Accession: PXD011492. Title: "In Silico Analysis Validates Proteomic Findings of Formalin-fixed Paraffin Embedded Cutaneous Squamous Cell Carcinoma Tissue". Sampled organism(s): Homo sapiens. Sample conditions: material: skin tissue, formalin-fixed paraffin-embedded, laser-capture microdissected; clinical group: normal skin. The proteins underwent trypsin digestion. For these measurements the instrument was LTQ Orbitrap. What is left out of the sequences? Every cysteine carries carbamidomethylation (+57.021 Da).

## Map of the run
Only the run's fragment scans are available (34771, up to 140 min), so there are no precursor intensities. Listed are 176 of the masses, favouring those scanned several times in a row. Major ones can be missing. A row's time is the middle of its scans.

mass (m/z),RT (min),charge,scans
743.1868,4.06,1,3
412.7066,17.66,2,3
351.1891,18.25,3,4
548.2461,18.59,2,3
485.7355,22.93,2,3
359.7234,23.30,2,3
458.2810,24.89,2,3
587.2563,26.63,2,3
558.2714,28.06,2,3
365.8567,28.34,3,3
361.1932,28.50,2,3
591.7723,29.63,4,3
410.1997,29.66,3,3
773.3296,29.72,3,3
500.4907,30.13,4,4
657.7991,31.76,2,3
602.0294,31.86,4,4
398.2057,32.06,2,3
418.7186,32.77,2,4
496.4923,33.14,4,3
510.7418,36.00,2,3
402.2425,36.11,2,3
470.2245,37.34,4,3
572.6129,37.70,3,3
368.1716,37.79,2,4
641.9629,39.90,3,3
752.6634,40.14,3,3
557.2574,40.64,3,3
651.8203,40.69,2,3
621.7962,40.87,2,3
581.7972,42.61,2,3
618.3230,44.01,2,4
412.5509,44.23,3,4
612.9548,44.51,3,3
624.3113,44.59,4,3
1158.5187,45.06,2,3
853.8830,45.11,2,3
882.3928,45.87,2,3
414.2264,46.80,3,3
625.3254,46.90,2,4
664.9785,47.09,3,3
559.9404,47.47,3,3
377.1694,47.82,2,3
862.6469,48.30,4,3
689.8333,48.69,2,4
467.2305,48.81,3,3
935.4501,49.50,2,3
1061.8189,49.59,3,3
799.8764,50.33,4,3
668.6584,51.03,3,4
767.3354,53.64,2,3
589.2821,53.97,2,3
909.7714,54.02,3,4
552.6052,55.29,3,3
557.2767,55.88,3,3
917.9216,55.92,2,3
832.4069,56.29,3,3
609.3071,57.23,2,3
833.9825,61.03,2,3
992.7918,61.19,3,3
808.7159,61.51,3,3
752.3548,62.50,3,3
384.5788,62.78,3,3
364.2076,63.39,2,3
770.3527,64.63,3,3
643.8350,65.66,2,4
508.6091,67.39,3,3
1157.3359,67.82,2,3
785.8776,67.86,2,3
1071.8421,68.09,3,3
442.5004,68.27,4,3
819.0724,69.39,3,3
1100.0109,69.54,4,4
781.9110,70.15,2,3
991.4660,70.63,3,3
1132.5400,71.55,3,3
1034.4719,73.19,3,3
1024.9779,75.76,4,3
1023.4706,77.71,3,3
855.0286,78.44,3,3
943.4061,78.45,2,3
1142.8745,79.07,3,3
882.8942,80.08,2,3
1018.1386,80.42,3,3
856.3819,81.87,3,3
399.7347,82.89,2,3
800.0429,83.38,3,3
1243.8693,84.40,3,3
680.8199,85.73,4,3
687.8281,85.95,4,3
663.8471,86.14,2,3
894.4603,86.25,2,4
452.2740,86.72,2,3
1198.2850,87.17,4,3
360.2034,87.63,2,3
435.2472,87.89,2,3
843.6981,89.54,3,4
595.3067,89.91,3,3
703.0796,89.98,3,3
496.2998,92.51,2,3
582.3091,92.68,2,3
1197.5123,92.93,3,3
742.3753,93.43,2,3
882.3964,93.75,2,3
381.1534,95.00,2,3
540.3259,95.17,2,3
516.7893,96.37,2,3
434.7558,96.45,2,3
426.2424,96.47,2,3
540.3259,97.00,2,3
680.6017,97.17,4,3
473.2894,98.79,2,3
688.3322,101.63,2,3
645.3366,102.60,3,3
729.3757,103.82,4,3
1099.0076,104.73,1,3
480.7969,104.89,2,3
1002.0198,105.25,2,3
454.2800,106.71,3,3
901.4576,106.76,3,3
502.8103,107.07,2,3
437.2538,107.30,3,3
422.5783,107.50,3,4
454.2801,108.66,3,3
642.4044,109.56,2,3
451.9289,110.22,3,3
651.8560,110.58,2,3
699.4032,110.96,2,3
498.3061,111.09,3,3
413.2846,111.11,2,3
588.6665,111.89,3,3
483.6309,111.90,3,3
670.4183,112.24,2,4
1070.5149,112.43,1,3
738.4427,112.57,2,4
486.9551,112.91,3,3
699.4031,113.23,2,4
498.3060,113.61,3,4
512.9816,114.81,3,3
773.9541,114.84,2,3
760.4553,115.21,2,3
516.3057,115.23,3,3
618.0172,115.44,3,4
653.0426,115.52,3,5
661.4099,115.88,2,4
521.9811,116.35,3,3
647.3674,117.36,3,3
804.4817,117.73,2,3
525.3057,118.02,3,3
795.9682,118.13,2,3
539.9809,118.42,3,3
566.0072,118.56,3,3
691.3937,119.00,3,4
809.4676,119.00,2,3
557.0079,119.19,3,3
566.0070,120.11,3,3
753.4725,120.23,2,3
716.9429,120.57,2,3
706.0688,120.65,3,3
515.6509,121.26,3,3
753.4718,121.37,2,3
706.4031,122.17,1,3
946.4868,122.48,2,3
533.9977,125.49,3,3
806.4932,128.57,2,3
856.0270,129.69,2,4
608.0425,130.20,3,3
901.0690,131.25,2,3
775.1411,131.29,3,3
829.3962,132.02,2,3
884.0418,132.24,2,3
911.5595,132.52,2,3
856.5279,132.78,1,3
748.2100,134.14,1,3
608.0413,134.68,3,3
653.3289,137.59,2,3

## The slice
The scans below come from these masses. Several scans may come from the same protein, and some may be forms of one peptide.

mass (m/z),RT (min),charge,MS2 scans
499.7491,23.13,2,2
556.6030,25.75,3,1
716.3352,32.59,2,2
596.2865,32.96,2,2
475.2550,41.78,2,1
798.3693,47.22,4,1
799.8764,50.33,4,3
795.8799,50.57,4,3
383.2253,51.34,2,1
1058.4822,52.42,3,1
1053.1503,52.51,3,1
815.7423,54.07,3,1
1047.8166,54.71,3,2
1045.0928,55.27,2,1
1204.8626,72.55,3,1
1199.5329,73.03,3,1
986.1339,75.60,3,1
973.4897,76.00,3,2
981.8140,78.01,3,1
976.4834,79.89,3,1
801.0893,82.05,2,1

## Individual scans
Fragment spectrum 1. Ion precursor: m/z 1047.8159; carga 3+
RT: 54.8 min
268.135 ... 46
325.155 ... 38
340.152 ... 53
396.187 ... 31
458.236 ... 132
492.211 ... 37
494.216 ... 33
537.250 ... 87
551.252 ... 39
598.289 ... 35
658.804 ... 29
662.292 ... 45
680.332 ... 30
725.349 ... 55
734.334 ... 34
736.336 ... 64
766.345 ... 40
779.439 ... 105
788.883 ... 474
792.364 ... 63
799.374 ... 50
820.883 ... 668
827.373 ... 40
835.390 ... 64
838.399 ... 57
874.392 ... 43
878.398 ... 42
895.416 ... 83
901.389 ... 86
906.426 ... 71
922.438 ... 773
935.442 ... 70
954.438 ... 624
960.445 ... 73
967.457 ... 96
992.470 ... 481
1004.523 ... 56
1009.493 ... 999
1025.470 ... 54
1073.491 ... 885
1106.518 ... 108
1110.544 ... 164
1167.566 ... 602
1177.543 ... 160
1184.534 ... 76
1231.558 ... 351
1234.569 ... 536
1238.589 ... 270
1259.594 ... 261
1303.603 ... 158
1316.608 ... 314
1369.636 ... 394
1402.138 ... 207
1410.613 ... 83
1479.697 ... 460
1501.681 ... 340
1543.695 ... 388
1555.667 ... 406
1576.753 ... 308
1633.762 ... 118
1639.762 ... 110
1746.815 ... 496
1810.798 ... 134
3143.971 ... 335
Interpretation: GGAGP[Oxidation]PGPEGGKGAAGPP[Oxidation]GPP[Oxidation]GAAGTP[Oxidation]GLQGM[Oxidation]PGER (outside chance); or GGAGPP[Oxidation]GPEGGKGAAGP[Oxidation]PGPP[Oxidation]GAAGTP[Oxidation]GLQGM[Oxidation]PGER (outside chance)
What each peak is for the leading candidate:
  458.24 y(4)+
  492.21 b(7)-H2O+
  494.22 int P[Oxidation]PGPE
  537.25 y(10)++
  598.29 y(6)-CH4SO+
  662.29 y(6)+
  788.88 y(17)-CH4SO++
  820.88 y(17)++
  922.44 y(20)-CH4SO++
  954.44 y(20)++
  960.45 y(9)+
  1009.49 y(10)-CH4SO+
  1073.49 y(10)+
  1106.52 b(14)+
  1110.54 y(11)-CH4SO+
  1167.57 y(12)-CH4SO+
  1177.54 b(15)+
  1231.56 y(12)+
  1234.57 b(16)+
  1316.61 y(29)++
  1479.70 y(16)-CH4SO+
  1501.68 b(19)+
  1543.70 y(16)+
  1576.75 y(17)-CH4SO+
  1746.82 y(19)-CH4SO+
  1810.80 y(19)+

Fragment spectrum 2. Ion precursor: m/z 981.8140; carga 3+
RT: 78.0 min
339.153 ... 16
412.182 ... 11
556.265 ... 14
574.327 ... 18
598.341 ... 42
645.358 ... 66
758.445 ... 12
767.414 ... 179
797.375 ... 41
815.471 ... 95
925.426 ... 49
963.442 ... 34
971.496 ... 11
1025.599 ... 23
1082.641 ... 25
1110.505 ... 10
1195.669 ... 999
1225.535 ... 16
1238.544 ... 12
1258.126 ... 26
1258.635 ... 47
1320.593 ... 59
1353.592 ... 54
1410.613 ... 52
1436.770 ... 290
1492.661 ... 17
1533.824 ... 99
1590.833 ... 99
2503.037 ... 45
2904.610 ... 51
Interpretation: GDAGQP[Oxidation]GEKGSPGAQGPP[Oxidation]GAP[Oxidation]GPLGIAGITGAR (outside chance); or GDAGQPGEKGSP[Oxidation]GAQGPP[Oxidation]GAP[Oxidation]GPLGIAGITGAR (outside chance)
What each peak is for the leading candidate:
  412.18 int P[Oxidation]GAP[Oxidation]G
  574.33 y(6)+
  598.34 y(13)++
  645.36 y(7)+
  758.45 y(8)+
  767.41 y(17)++
  815.47 y(9)+
  1025.60 y(11)+
  1195.67 y(13)+
  1225.54 b(14)+
  1258.13 y(28)++
  1258.64 y(28)++ isotope
  1353.59 b(15)+
  1410.61 b(16)+
  1436.77 y(16)+
  1533.82 y(17)+
  1590.83 y(18)+

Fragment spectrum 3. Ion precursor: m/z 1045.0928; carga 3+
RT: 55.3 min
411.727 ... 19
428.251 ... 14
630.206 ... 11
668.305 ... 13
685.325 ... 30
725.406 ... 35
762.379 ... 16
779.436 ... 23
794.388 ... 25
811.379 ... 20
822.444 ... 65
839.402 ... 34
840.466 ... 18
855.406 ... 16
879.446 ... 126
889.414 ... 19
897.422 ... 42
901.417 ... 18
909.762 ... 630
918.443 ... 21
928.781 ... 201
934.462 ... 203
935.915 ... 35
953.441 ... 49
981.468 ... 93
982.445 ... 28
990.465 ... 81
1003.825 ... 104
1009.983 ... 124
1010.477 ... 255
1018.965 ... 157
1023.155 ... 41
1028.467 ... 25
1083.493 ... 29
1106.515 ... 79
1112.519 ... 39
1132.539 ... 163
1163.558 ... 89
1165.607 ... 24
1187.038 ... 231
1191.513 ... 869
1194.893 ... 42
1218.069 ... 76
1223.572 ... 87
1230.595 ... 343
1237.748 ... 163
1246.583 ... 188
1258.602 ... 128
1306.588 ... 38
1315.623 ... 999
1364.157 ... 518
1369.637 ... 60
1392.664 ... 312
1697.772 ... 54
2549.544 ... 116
Interpretation: no confident match

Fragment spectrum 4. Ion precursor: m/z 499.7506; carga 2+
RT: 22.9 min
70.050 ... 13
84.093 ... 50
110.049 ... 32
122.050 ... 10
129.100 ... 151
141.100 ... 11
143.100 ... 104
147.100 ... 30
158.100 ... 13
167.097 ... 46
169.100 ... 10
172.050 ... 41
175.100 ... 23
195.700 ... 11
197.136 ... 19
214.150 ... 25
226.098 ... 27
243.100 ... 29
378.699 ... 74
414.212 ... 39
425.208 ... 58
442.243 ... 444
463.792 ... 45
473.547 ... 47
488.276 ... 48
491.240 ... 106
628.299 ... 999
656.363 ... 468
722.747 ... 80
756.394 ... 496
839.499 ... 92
Interpretation: not identified

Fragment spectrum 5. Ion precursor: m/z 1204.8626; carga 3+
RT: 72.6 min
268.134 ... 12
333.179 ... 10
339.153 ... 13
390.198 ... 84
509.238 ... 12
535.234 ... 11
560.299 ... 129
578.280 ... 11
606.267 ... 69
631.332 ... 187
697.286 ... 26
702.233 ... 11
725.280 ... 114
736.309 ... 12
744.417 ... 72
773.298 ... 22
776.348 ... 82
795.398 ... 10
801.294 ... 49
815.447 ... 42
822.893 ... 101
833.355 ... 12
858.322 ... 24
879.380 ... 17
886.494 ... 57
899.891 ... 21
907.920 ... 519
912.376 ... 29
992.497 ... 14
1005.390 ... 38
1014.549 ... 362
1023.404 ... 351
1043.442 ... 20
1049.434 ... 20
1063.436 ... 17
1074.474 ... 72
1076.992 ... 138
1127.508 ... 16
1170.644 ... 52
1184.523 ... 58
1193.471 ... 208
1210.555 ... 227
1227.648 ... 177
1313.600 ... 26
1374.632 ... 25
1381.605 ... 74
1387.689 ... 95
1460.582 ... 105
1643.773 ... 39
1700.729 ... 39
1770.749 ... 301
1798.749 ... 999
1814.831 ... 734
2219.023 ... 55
Interpretation: GSEGSP[Oxidation]GHP[Oxidation]GQP[Oxidation]GPP[Oxidation]GPP[Oxidation]GAP[Oxidation]GPCCGGVGAAAIAGIGGEK (outside chance)
What each peak is:
  333.18 y(3)+
  390.20 y(4)+
  560.30 y(6)+
  631.33 y(7)+
  697.29 a(8)+
  725.28 b(8)+
  744.42 y(8)+
  815.45 y(9)+
  822.89 y(18)++
  886.49 y(10)+
  899.89 b(20)++
  907.92 y(20)++
  1005.39 b(11)-H2O+
  1014.55 y(12)+
  1023.40 b(11)+
  1076.99 y(24)++
  1170.64 y(14)+
  1193.47 b(13)+
  1210.56 y(27)++
  1227.65 y(15)+
  1387.69 y(16)+
  1460.58 b(16)+
  1770.75 a(20)+
  1798.75 b(20)+
  1814.83 y(20)+

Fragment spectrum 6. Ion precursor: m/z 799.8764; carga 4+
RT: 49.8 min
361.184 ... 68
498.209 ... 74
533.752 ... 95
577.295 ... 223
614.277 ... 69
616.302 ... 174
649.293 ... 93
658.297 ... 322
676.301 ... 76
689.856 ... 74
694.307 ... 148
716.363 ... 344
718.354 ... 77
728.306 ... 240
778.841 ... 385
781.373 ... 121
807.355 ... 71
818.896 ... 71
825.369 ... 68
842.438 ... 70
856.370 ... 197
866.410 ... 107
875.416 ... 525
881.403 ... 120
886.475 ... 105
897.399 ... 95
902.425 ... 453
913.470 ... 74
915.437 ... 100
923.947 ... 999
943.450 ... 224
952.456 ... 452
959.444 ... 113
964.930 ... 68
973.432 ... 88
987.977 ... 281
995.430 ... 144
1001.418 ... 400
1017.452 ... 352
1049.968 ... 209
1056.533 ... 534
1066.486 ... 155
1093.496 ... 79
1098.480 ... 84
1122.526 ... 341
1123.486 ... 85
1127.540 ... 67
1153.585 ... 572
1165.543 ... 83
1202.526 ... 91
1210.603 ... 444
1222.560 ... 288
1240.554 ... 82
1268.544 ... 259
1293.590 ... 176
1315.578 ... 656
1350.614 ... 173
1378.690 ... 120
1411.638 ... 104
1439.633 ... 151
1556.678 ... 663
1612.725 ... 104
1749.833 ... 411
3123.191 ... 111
Interpretation: GAP[Oxidation]GEKGEGGPP[Oxidation]GVAGPP[Oxidation]GGSGPAGPP[Oxidation]GP[Oxidation]QGVKGER (uncertain)
What each peak is:
  361.18 y(3)+
  577.30 y(11)++
  616.30 y(20)+++
  689.86 y(14)++
  718.35 y(15)++
  781.37 y(17)-H2O++
  818.90 y(18)++
  856.37 b(10)+
  866.41 y(19)-H2O++
  875.42 y(19)++
  881.40 b(21)++
  886.48 y(8)+
  915.44 y(20)-NH3++
  923.95 y(20)++
  943.45 y(21)-H2O++
  952.46 y(21)++
  987.98 y(22)++
  1056.53 y(10)+
  1066.49 b(12)+
  1122.53 y(25)++
  1123.49 b(13)+
  1153.59 y(11)+
  1210.60 y(12)+
  1222.56 b(14)+
  1293.59 b(15)+
  1350.61 b(16)+
  1378.69 y(14)+
  1749.83 y(19)+

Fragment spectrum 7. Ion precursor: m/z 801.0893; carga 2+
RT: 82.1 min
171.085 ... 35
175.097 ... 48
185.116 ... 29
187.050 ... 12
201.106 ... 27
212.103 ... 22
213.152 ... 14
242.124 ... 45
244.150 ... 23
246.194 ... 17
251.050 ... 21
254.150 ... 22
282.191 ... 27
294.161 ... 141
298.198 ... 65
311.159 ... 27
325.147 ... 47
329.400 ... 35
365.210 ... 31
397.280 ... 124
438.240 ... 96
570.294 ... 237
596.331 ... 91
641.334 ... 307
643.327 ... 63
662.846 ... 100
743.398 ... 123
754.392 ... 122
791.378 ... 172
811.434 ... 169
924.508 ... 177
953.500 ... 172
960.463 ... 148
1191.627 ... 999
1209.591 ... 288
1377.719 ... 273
Interpretation: not identified

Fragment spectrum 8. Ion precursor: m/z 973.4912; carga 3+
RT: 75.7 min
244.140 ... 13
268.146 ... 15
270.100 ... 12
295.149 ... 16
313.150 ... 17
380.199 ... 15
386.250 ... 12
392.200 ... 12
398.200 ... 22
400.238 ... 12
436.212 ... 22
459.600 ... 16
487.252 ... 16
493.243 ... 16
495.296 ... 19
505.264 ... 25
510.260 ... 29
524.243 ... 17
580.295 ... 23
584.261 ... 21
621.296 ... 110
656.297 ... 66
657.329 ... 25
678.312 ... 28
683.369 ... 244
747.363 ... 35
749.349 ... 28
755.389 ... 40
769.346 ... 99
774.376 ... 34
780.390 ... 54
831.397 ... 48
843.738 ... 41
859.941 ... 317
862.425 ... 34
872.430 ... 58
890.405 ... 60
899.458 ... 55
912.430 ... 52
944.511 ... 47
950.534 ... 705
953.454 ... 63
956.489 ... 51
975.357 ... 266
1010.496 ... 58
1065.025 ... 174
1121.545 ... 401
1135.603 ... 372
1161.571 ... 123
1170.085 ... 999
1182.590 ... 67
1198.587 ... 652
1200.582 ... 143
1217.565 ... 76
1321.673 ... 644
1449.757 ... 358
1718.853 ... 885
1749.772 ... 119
Interpretation: GPTGPIGPP[Oxidation]GPAGQPGDKGEGGAPGLP[Oxidation]GIAGPR (outside chance)
What each peak is:
  313.15 b(4)+
  392.20 b(5)-H2O+
  398.20 int PGDK
  400.24 y(4)+
  436.21 int PP[Oxidation]GPA
  505.26 b(6)-H2O+
  524.24 int P[Oxidation]GPAGQ
  580.30 b(7)+
  584.26 int PGDKGE
  683.37 y(7)+
  774.38 y(17)-NH3++
  859.94 y(19)++
  912.43 b(21)-NH3++
  950.53 y(10)+
  1065.03 y(24)++
  1121.55 y(25)++
  1135.60 y(13)+
  1161.57 y(26)-NH3++
  1170.09 y(26)++
  1182.59 b(14)-H2O+
  1198.59 y(27)++
  1200.58 b(14)+
  1321.67 y(15)+
  1449.76 y(16)+
  1718.85 y(19)+

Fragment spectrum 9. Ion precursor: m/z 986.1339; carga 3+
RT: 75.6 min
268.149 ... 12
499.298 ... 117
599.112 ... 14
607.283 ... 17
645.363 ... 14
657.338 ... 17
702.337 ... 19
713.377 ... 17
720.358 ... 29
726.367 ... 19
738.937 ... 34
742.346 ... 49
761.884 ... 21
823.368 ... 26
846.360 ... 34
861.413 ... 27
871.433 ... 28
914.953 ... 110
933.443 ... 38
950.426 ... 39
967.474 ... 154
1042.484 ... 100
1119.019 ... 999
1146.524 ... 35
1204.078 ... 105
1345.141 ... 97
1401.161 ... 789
Interpretation: GPP[Oxidation]GPQGLPGLAGTAGEP[Oxidation]GRDGNP[Oxidation]GSDGLPGR (outside chance)
What each peak is:
  499.30 y(5)+
  607.28 b(7)+
  720.36 b(8)+
  742.35 y(15)++
  871.43 y(9)+
  967.47 y(10)-H2O+
  1042.48 y(11)+
  1119.02 y(24)++
  1204.08 y(26)++
  1345.14 y(29)++

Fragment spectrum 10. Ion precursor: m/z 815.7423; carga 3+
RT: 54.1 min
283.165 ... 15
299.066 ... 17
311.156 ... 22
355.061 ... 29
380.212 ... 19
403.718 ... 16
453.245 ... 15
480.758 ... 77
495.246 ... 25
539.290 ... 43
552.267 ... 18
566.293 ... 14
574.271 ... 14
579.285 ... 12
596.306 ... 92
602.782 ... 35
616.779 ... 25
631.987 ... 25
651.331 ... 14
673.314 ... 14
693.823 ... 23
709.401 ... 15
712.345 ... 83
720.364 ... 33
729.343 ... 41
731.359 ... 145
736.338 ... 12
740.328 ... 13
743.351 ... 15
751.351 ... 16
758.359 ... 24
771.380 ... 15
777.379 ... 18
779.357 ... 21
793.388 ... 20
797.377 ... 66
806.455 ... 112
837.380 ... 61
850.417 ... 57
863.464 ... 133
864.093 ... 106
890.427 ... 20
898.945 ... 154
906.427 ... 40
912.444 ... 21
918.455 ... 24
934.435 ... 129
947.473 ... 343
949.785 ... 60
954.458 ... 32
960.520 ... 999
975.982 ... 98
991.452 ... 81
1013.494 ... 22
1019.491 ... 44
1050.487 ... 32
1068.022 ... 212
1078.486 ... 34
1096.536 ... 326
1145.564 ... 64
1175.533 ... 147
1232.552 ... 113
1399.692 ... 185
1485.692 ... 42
Interpretation: GPVGPSGPPGKDGTSGHPGPIGPP[Oxidation]GPR (favoured)
What each peak is:
  403.72 y(8)++
  480.76 y(10)++
  495.25 b(6)+
  539.29 y(5)+
  552.27 b(7)+
  579.29 y(6)-NH3+
  596.31 y(6)+
  709.40 y(7)+
  731.36 y(24)+++
  743.35 b(17)++
  806.46 y(8)+
  850.42 y(18)++
  863.46 y(9)+
  890.43 y(19)-NH3++
  898.95 y(19)++
  947.47 y(20)++
  960.52 y(10)+
  975.98 y(21)++
  1019.49 y(22)++
  1050.49 b(24)-NH3++
  1068.02 y(23)++
  1096.54 y(24)++
  1399.69 y(15)+
  1485.69 b(17)+

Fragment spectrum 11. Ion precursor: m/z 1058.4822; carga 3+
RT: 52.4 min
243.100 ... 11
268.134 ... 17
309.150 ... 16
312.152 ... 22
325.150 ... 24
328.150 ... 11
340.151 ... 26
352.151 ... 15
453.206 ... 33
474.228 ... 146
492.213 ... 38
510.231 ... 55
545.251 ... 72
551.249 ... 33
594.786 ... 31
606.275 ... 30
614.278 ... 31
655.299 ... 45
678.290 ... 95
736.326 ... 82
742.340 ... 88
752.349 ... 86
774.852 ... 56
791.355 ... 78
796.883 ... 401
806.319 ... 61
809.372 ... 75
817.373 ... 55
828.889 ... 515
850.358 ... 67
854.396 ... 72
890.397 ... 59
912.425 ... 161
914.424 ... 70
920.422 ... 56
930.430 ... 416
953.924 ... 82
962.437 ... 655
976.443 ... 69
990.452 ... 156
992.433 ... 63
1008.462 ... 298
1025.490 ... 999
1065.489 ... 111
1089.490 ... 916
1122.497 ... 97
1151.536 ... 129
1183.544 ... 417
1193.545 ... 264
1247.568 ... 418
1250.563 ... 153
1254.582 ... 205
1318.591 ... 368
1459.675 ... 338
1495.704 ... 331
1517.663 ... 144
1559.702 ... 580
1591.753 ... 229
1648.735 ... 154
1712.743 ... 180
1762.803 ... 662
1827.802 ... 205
Interpretation: GGAGPP[Oxidation]GP[Oxidation]EGGKGAAGPP[Oxidation]GPP[Oxidation]GAAGTP[Oxidation]GLQGM[Oxidation]P[Oxidation]GER (outside chance)
What each peak is:
  325.15 int GPP[Oxidation]G
  453.21 b(6)+
  474.23 y(4)+
  492.21 b(7)-H2O+
  510.23 b(7)+
  545.25 y(10)++
  678.29 y(6)+
  742.34 y(7)-CH4SO+
  796.88 y(17)-CH4SO++
  828.89 y(17)++
  953.92 y(20)-NH3++
  962.44 y(20)++
  976.44 y(9)+
  1025.49 y(10)-CH4SO+
  1089.49 y(10)+
  1122.50 b(14)+
  1193.55 b(15)+
  1247.57 y(12)+
  1250.56 b(16)+
  1318.59 y(13)+
  1495.70 y(16)-CH4SO+
  1517.66 b(19)+
  1559.70 y(16)+

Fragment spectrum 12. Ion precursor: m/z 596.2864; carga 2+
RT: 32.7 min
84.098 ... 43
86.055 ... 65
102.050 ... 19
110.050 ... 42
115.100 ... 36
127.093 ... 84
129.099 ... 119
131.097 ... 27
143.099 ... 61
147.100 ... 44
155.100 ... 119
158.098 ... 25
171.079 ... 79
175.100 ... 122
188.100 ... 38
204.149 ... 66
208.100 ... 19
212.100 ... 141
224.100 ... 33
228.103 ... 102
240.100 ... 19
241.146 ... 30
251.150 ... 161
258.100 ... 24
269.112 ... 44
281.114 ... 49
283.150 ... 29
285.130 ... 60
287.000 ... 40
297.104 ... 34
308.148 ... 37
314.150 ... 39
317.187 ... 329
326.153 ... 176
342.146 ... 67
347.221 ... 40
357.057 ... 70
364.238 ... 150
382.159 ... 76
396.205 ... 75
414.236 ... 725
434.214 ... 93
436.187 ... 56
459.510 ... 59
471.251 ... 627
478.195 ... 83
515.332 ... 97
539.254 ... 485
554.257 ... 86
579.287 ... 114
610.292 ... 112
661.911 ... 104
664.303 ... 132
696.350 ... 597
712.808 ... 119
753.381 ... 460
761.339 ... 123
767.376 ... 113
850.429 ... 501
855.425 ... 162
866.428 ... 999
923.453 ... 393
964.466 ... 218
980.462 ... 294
Interpretation: GGPGGP[Oxidation]GPQGPP[Oxidation]GK (favoured)
What each peak is:
  212.10 b(3)+
  317.19 y(3)+
  414.24 y(4)+
  471.25 y(5)+
  478.20 b(7)-H2O+
  539.25 y(12)++
  696.35 y(7)+
  753.38 y(8)+
  866.43 y(9)+
  923.45 y(10)+
  980.46 y(11)+

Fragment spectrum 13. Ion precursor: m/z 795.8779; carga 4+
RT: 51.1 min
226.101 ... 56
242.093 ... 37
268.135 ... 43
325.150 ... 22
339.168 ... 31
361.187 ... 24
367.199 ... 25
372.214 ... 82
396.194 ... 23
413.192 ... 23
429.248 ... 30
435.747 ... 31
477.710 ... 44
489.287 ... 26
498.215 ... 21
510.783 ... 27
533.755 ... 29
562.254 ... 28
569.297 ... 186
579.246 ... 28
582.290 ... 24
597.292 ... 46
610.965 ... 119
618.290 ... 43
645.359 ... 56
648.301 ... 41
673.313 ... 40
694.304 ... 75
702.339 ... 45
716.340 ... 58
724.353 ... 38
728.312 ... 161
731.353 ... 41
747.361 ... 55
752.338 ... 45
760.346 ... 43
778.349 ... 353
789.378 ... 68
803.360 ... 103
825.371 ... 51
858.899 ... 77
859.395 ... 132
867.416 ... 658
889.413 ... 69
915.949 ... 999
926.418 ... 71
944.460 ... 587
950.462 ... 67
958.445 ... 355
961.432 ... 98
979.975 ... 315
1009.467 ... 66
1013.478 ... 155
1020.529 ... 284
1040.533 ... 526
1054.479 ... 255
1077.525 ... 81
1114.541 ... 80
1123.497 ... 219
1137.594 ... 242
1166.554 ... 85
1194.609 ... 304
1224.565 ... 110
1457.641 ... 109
Interpretation: GAP[Oxidation]GEKGEGGPP[Oxidation]GVAGPP[Oxidation]GGSGPAGPP[Oxidation]GPQGVKGER (outside chance); or GAPGEKGEGGP[Oxidation]P[Oxidation]GVAGPP[Oxidation]GGSGPAGPP[Oxidation]GPQGVKGER (outside chance)
What each peak is for the leading candidate:
  325.15 int GGPP[Oxidation]
  361.19 y(3)+
  435.75 y(8)++
  489.29 y(4)+
  562.25 b(13)++
  569.30 y(11)++
  610.97 y(20)+++
  645.36 y(6)+
  724.35 b(17)++
  858.90 y(19)-NH3++
  859.40 y(19)-NH3++ isotope
  867.42 y(19)++
  915.95 y(20)++
  944.46 y(21)++
  958.45 b(23)++
  979.98 y(22)++
  1013.48 b(25)-H2O++
  1020.53 y(23)-H2O++
  1040.53 y(10)+
  1114.54 y(25)++
  1123.50 b(13)+
  1137.59 y(11)+
  1194.61 y(12)+

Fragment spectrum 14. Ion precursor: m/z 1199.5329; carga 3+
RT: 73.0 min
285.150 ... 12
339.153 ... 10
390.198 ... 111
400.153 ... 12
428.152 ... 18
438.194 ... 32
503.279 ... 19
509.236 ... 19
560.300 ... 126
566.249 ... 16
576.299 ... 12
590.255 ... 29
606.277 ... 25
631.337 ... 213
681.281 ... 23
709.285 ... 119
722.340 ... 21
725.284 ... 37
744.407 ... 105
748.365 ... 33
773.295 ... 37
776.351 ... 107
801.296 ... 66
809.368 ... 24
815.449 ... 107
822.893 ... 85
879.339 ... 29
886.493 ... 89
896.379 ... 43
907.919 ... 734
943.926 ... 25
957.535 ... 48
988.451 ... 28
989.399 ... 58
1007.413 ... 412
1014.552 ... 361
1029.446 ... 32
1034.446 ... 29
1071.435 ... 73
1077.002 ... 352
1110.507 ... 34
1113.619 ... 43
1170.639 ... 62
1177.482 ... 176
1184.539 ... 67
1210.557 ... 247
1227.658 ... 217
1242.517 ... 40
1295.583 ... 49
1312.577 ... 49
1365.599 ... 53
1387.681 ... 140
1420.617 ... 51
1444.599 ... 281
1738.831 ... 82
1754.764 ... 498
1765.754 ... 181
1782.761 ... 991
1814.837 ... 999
Interpretation: GSEGSPGHP[Oxidation]GQP[Oxidation]GPP[Oxidation]GP[Oxidation]PGAP[Oxidation]GPCCGGVGAAAIAGIGGEK (outside chance); or GSEGSPGHP[Oxidation]GQP[Oxidation]GP[Oxidation]PGPP[Oxidation]GAP[Oxidation]GPCCGGVGAAAIAGIGGEK (outside chance)
What each peak is for the leading candidate:
  390.20 y(4)+
  438.19 int P[Oxidation]GPP[Oxidation]G
  503.28 y(5)+
  560.30 y(6)+
  566.25 int P[Oxidation]GQP[Oxidation]GP
  631.34 y(7)+
  709.29 b(8)+
  815.45 y(9)+
  822.89 y(18)++
  886.49 y(10)+
  907.92 y(20)++
  957.54 y(11)+
  989.40 b(11)-H2O+
  1007.41 b(11)+
  1014.55 y(12)+
  1077.00 y(24)++
  1113.62 y(13)+
  1170.64 y(14)+
  1177.48 b(13)+
  1210.56 y(27)++
  1227.66 y(15)+
  1295.58 y(29)++
  1387.68 y(16)+
  1444.60 b(16)+
  1754.76 a(20)+
  1765.75 b(20)-NH3+
  1782.76 b(20)+
  1814.84 y(20)+

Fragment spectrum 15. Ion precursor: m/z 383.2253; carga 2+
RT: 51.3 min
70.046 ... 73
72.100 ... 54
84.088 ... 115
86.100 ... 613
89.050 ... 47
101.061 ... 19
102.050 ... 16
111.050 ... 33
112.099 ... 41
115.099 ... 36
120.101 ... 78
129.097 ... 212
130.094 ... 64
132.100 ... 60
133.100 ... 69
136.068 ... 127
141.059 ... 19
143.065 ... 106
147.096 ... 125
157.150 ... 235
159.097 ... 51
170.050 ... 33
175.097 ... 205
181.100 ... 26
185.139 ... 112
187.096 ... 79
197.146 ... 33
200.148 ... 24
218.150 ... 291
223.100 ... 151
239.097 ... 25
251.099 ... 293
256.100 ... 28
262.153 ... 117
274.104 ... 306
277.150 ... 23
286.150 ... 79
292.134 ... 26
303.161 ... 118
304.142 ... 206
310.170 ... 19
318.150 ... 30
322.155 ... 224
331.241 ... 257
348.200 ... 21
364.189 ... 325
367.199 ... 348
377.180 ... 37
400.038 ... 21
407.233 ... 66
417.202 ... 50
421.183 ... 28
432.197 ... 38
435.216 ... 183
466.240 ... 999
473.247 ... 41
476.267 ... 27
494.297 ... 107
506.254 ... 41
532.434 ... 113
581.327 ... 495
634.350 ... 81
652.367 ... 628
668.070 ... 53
Interpretation: LYSALAK (probable)
What each peak is:
  218.15 y(2)+
  277.15 b(2)+
  364.19 b(3)+
  435.22 b(4)+
  634.35 y(6)-H2O+
  652.37 y(6)+

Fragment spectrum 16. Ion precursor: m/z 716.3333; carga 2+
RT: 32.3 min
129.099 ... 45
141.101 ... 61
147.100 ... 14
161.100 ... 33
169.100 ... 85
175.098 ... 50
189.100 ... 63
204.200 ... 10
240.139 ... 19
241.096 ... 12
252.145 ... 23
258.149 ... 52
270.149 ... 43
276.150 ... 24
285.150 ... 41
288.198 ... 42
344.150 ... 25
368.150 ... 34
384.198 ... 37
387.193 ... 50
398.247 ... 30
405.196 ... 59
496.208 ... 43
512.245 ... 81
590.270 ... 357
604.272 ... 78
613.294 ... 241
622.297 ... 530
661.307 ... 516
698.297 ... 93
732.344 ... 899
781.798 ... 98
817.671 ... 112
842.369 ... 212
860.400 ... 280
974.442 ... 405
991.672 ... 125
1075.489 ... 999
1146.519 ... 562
Interpretation: TSPATNQAAGQEEK (secure)
What each peak is:
  276.15 y(2)+
  344.15 int TNQ
  405.20 y(3)+
  590.27 y(5)+
  622.30 y(12)++
  661.31 y(6)+
  732.34 y(7)+
  860.40 y(8)+
  974.44 y(9)+
  1075.49 y(10)+
  1146.52 y(11)+

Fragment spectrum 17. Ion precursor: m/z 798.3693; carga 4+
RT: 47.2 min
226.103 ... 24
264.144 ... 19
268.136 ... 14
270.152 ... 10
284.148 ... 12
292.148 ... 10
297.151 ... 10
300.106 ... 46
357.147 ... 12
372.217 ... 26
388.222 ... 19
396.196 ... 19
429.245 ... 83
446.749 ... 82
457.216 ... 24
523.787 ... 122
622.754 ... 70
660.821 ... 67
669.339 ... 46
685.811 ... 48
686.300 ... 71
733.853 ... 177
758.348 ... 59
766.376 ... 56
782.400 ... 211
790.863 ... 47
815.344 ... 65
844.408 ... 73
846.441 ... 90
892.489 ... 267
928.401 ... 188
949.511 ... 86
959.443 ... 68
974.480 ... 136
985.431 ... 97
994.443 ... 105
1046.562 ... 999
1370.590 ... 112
Interpretation: DGSPGGKGDRGENGSP[Oxidation]GAP[Oxidation]GAPGHPGPP[Oxidation]GPVGPAGK (outside chance); or DGSPGGKGDRGENGSP[Oxidation]GAPGAP[Oxidation]GHPGPP[Oxidation]GPVGPAGK (outside chance); or DGSPGGKGDRGENGSPGAP[Oxidation]GAP[Oxidation]GHPGPP[Oxidation]GPVGPAGK (outside chance)
What each peak is for the leading candidate:
  429.25 y(5)+
  446.75 y(10)++
  457.22 int RGEN
  523.79 y(12)++
  686.30 b(15)++
  892.49 y(10)+
  949.51 y(11)+
  1046.56 y(12)+

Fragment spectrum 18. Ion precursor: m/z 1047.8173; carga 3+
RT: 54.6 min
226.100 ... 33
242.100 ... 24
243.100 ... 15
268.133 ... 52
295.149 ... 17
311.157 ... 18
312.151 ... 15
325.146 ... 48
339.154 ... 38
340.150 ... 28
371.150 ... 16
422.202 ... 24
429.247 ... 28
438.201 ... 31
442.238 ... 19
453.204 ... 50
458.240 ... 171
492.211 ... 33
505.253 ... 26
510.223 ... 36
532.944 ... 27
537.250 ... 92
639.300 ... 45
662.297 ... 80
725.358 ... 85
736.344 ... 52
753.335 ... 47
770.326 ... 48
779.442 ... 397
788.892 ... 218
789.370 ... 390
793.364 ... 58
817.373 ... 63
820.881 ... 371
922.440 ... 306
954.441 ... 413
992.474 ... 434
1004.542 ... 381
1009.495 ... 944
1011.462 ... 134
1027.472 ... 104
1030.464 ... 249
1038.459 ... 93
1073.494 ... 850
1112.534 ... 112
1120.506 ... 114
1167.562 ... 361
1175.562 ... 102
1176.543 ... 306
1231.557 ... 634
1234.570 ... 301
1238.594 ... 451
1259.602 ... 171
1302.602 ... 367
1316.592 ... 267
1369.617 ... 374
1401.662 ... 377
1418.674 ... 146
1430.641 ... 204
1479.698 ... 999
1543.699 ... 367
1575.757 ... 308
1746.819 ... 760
Interpretation: GGAGPP[Oxidation]GPEGGKGAAGPP[Oxidation]GPP[Oxidation]GAAGTP[Oxidation]GLQGM[Oxidation]PGER (outside chance)
What each peak is:
  325.15 int GPP[Oxidation]G
  453.20 b(6)+
  458.24 y(4)+
  492.21 b(7)-H2O+
  505.25 y(10)-CH4SO++
  510.22 b(7)+
  537.25 y(10)++
  662.30 y(6)+
  820.88 y(17)++
  922.44 y(20)-CH4SO++
  954.44 y(20)++
  1009.50 y(10)-CH4SO+
  1073.49 y(10)+
  1167.56 b(29)-H2O++
  1176.54 b(29)++
  1231.56 y(12)+
  1234.57 b(16)+
  1238.59 y(13)-CH4SO+
  1302.60 y(13)+
  1316.59 y(29)++
  1401.66 y(31)++
  1430.64 y(15)+
  1479.70 y(16)-CH4SO+
  1543.70 y(16)+
  1746.82 y(19)-CH4SO+

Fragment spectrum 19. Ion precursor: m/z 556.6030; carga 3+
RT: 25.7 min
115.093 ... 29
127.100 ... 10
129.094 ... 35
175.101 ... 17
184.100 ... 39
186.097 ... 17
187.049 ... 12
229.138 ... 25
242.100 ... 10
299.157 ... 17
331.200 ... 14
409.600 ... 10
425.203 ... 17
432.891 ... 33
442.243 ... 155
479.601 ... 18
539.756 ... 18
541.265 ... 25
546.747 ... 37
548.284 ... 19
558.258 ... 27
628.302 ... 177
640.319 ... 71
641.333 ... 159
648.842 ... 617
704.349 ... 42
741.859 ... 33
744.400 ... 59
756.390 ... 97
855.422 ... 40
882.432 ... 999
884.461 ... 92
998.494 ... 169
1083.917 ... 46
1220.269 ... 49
Interpretation: GGAGEP[Oxidation]GKNGAKGEP[Oxidation]GPR (outside chance)
What each peak is:
  442.24 y(4)+
  628.30 y(6)+
  640.32 y(13)-NH3++
  648.84 y(13)++
  704.35 y(14)-H2O++
  741.86 y(15)++
  756.39 y(7)+
  884.46 y(9)+
  998.49 y(10)+

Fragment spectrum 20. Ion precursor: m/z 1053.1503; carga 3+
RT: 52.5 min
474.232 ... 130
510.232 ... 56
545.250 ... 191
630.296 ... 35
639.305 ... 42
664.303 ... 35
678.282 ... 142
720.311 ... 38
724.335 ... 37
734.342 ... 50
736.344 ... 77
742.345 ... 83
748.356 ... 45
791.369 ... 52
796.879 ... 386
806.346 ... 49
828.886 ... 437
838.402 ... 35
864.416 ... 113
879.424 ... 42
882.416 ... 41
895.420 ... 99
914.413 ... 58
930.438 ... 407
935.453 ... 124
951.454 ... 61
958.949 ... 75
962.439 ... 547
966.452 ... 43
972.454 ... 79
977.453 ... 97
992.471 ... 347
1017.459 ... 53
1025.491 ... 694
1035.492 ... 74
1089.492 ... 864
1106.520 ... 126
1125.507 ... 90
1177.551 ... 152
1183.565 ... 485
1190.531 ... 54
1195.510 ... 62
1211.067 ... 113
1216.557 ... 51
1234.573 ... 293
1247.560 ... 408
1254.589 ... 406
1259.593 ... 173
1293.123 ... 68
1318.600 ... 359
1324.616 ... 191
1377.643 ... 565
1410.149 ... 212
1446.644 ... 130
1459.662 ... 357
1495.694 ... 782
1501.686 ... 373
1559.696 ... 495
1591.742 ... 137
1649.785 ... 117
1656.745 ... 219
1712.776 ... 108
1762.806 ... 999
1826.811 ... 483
Interpretation: GGAGPP[Oxidation]GPEGGKGAAGPP[Oxidation]GPP[Oxidation]GAAGTP[Oxidation]GLQGM[Oxidation]P[Oxidation]GER (outside chance)
What each peak is:
  474.23 y(4)+
  510.23 b(7)+
  545.25 y(10)++
  678.28 y(6)+
  742.35 b(19)-H2O++
  791.37 b(20)-NH3++
  796.88 y(17)-CH4SO++
  806.35 y(7)+
  828.89 y(17)++
  930.44 y(20)-CH4SO++
  962.44 y(20)++
  1017.46 b(13)-H2O+
  1025.49 y(10)-CH4SO+
  1035.49 b(13)+
  1089.49 y(10)+
  1106.52 b(14)+
  1177.55 b(15)+
  1183.57 y(12)-CH4SO+
  1190.53 y(11)+
  1216.56 b(16)-H2O+
  1234.57 b(16)+
  1247.56 y(12)+
  1318.60 y(13)+
  1324.62 y(29)++
  1446.64 y(15)+
  1495.69 y(16)-CH4SO+
  1501.69 b(19)+
  1559.70 y(16)+
  1649.79 y(18)-CH4SO+
  1656.75 y(17)+
  1826.81 y(19)+

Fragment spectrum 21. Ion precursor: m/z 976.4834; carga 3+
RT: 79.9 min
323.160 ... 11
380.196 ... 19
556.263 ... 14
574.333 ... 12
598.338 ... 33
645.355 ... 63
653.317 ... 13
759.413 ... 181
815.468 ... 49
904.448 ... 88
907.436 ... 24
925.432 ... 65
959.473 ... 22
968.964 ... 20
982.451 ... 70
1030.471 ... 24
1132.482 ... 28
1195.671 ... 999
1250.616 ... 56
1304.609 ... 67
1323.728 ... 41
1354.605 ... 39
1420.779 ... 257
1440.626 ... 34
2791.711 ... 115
Interpretation: GDAGQP[Oxidation]GEKGSPGAQGPPGAP[Oxidation]GPLGIAGITGAR (outside chance); or GDAGQPGEKGSP[Oxidation]GAQGPPGAP[Oxidation]GPLGIAGITGAR (outside chance)
What each peak is for the leading candidate:
  598.34 y(13)++
  759.41 y(17)++
  815.47 y(9)+
  1195.67 y(13)+
  1323.73 y(15)+
  1420.78 y(16)+

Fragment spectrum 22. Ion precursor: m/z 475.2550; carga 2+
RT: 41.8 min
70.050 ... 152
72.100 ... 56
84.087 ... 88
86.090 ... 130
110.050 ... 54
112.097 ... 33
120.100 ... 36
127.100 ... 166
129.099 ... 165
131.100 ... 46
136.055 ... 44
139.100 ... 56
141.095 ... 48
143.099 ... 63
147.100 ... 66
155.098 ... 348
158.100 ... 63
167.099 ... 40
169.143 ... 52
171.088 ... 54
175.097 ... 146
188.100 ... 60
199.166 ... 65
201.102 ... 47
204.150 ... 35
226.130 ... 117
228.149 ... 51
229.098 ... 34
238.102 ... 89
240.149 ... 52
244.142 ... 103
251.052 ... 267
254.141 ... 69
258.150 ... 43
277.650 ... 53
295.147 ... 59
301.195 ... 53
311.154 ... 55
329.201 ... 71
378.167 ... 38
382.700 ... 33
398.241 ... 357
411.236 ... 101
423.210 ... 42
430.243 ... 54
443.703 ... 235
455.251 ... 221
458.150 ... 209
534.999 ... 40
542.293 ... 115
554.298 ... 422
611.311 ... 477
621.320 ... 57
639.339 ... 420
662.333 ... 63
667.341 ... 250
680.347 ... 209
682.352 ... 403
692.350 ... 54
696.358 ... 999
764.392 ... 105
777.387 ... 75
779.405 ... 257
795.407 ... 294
Interpretation: GPVGPSGPPGK (probable)
What each peak is:
  398.24 y(4)+
  542.29 y(6)+
  639.34 y(7)+
  696.36 y(8)+

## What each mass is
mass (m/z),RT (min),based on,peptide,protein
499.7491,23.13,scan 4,no label,-
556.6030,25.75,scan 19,GGAGEP[Oxidation]GKNGAKGEP[Oxidation]GPR (only a guess),"COL3A1, if the peptide is right"
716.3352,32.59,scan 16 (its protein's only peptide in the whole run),TSPATNQAAGQEEK,PCP4L1 (rests on one peptide)
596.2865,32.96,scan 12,GGPGGP[Oxidation]GPQGPP[Oxidation]GK (uncertain),"COL3A1, if the peptide is right"
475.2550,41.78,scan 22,GPVGPSGPPGK,COL3A1
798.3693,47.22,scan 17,DGSPGGKGDRGENGSP[Oxidation]GAP[Oxidation]GAPGHPGPP[Oxidation]GPVGPAGK (only a guess),"COL3A1, if the peptide is right"
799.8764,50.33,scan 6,GAP[Oxidation]GEKGEGGPP[Oxidation]GVAGPP[Oxidation]GGSGPAGPP[Oxidation]GP[Oxidation]QGVKGER (only a guess),"COL3A1, if the peptide is right"
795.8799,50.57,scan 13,GAP[Oxidation]GEKGEGGPP[Oxidation]GVAGPP[Oxidation]GGSGPAGPP[Oxidation]GPQGVKGER (only a guess),"COL3A1, if the peptide is right"
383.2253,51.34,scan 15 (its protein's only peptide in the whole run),LYSALAK,NOCT (rests on one peptide)
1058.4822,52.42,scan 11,GGAGPP[Oxidation]GP[Oxidation]EGGKGAAGPP[Oxidation]GPP[Oxidation]GAAGTP[Oxidation]GLQGM[Oxidation]P[Oxidation]GER (only a guess),"COL3A1, if the peptide is right"
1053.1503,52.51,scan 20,GGAGPP[Oxidation]GPEGGKGAAGPP[Oxidation]GPP[Oxidation]GAAGTP[Oxidation]GLQGM[Oxidation]P[Oxidation]GER (only a guess),"COL3A1, if the peptide is right"
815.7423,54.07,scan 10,GPVGPSGPPGKDGTSGHPGPIGPP[Oxidation]GPR (uncertain),"COL3A1, if the peptide is right"
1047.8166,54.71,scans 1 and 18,GGAGPP[Oxidation]GPEGGKGAAGPP[Oxidation]GPP[Oxidation]GAAGTP[Oxidation]GLQGM[Oxidation]PGER (only a guess),"COL3A1, if the peptide is right"
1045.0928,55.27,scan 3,no label,-
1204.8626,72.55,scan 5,GSEGSP[Oxidation]GHP[Oxidation]GQP[Oxidation]GPP[Oxidation]GPP[Oxidation]GAP[Oxidation]GPCCGGVGAAAIAGIGGEK (only a guess),"COL3A1, if the peptide is right"
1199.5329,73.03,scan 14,GSEGSPGHP[Oxidation]GQP[Oxidation]GPP[Oxidation]GP[Oxidation]PGAP[Oxidation]GPCCGGVGAAAIAGIGGEK (only a guess),"COL3A1, if the peptide is right"
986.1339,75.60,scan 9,GPP[Oxidation]GPQGLPGLAGTAGEP[Oxidation]GRDGNP[Oxidation]GSDGLPGR (only a guess),"COL3A1, if the peptide is right"
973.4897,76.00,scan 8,GPTGPIGPP[Oxidation]GPAGQPGDKGEGGAPGLP[Oxidation]GIAGPR (only a guess),"COL3A1, if the peptide is right"
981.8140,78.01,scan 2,GDAGQP[Oxidation]GEKGSPGAQGPP[Oxidation]GAP[Oxidation]GPLGIAGITGAR (only a guess),"COL3A1, if the peptide is right"
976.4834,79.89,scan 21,GDAGQP[Oxidation]GEKGSPGAQGPPGAP[Oxidation]GPLGIAGITGAR (only a guess),"COL3A1, if the peptide is right"
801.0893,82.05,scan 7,no label,-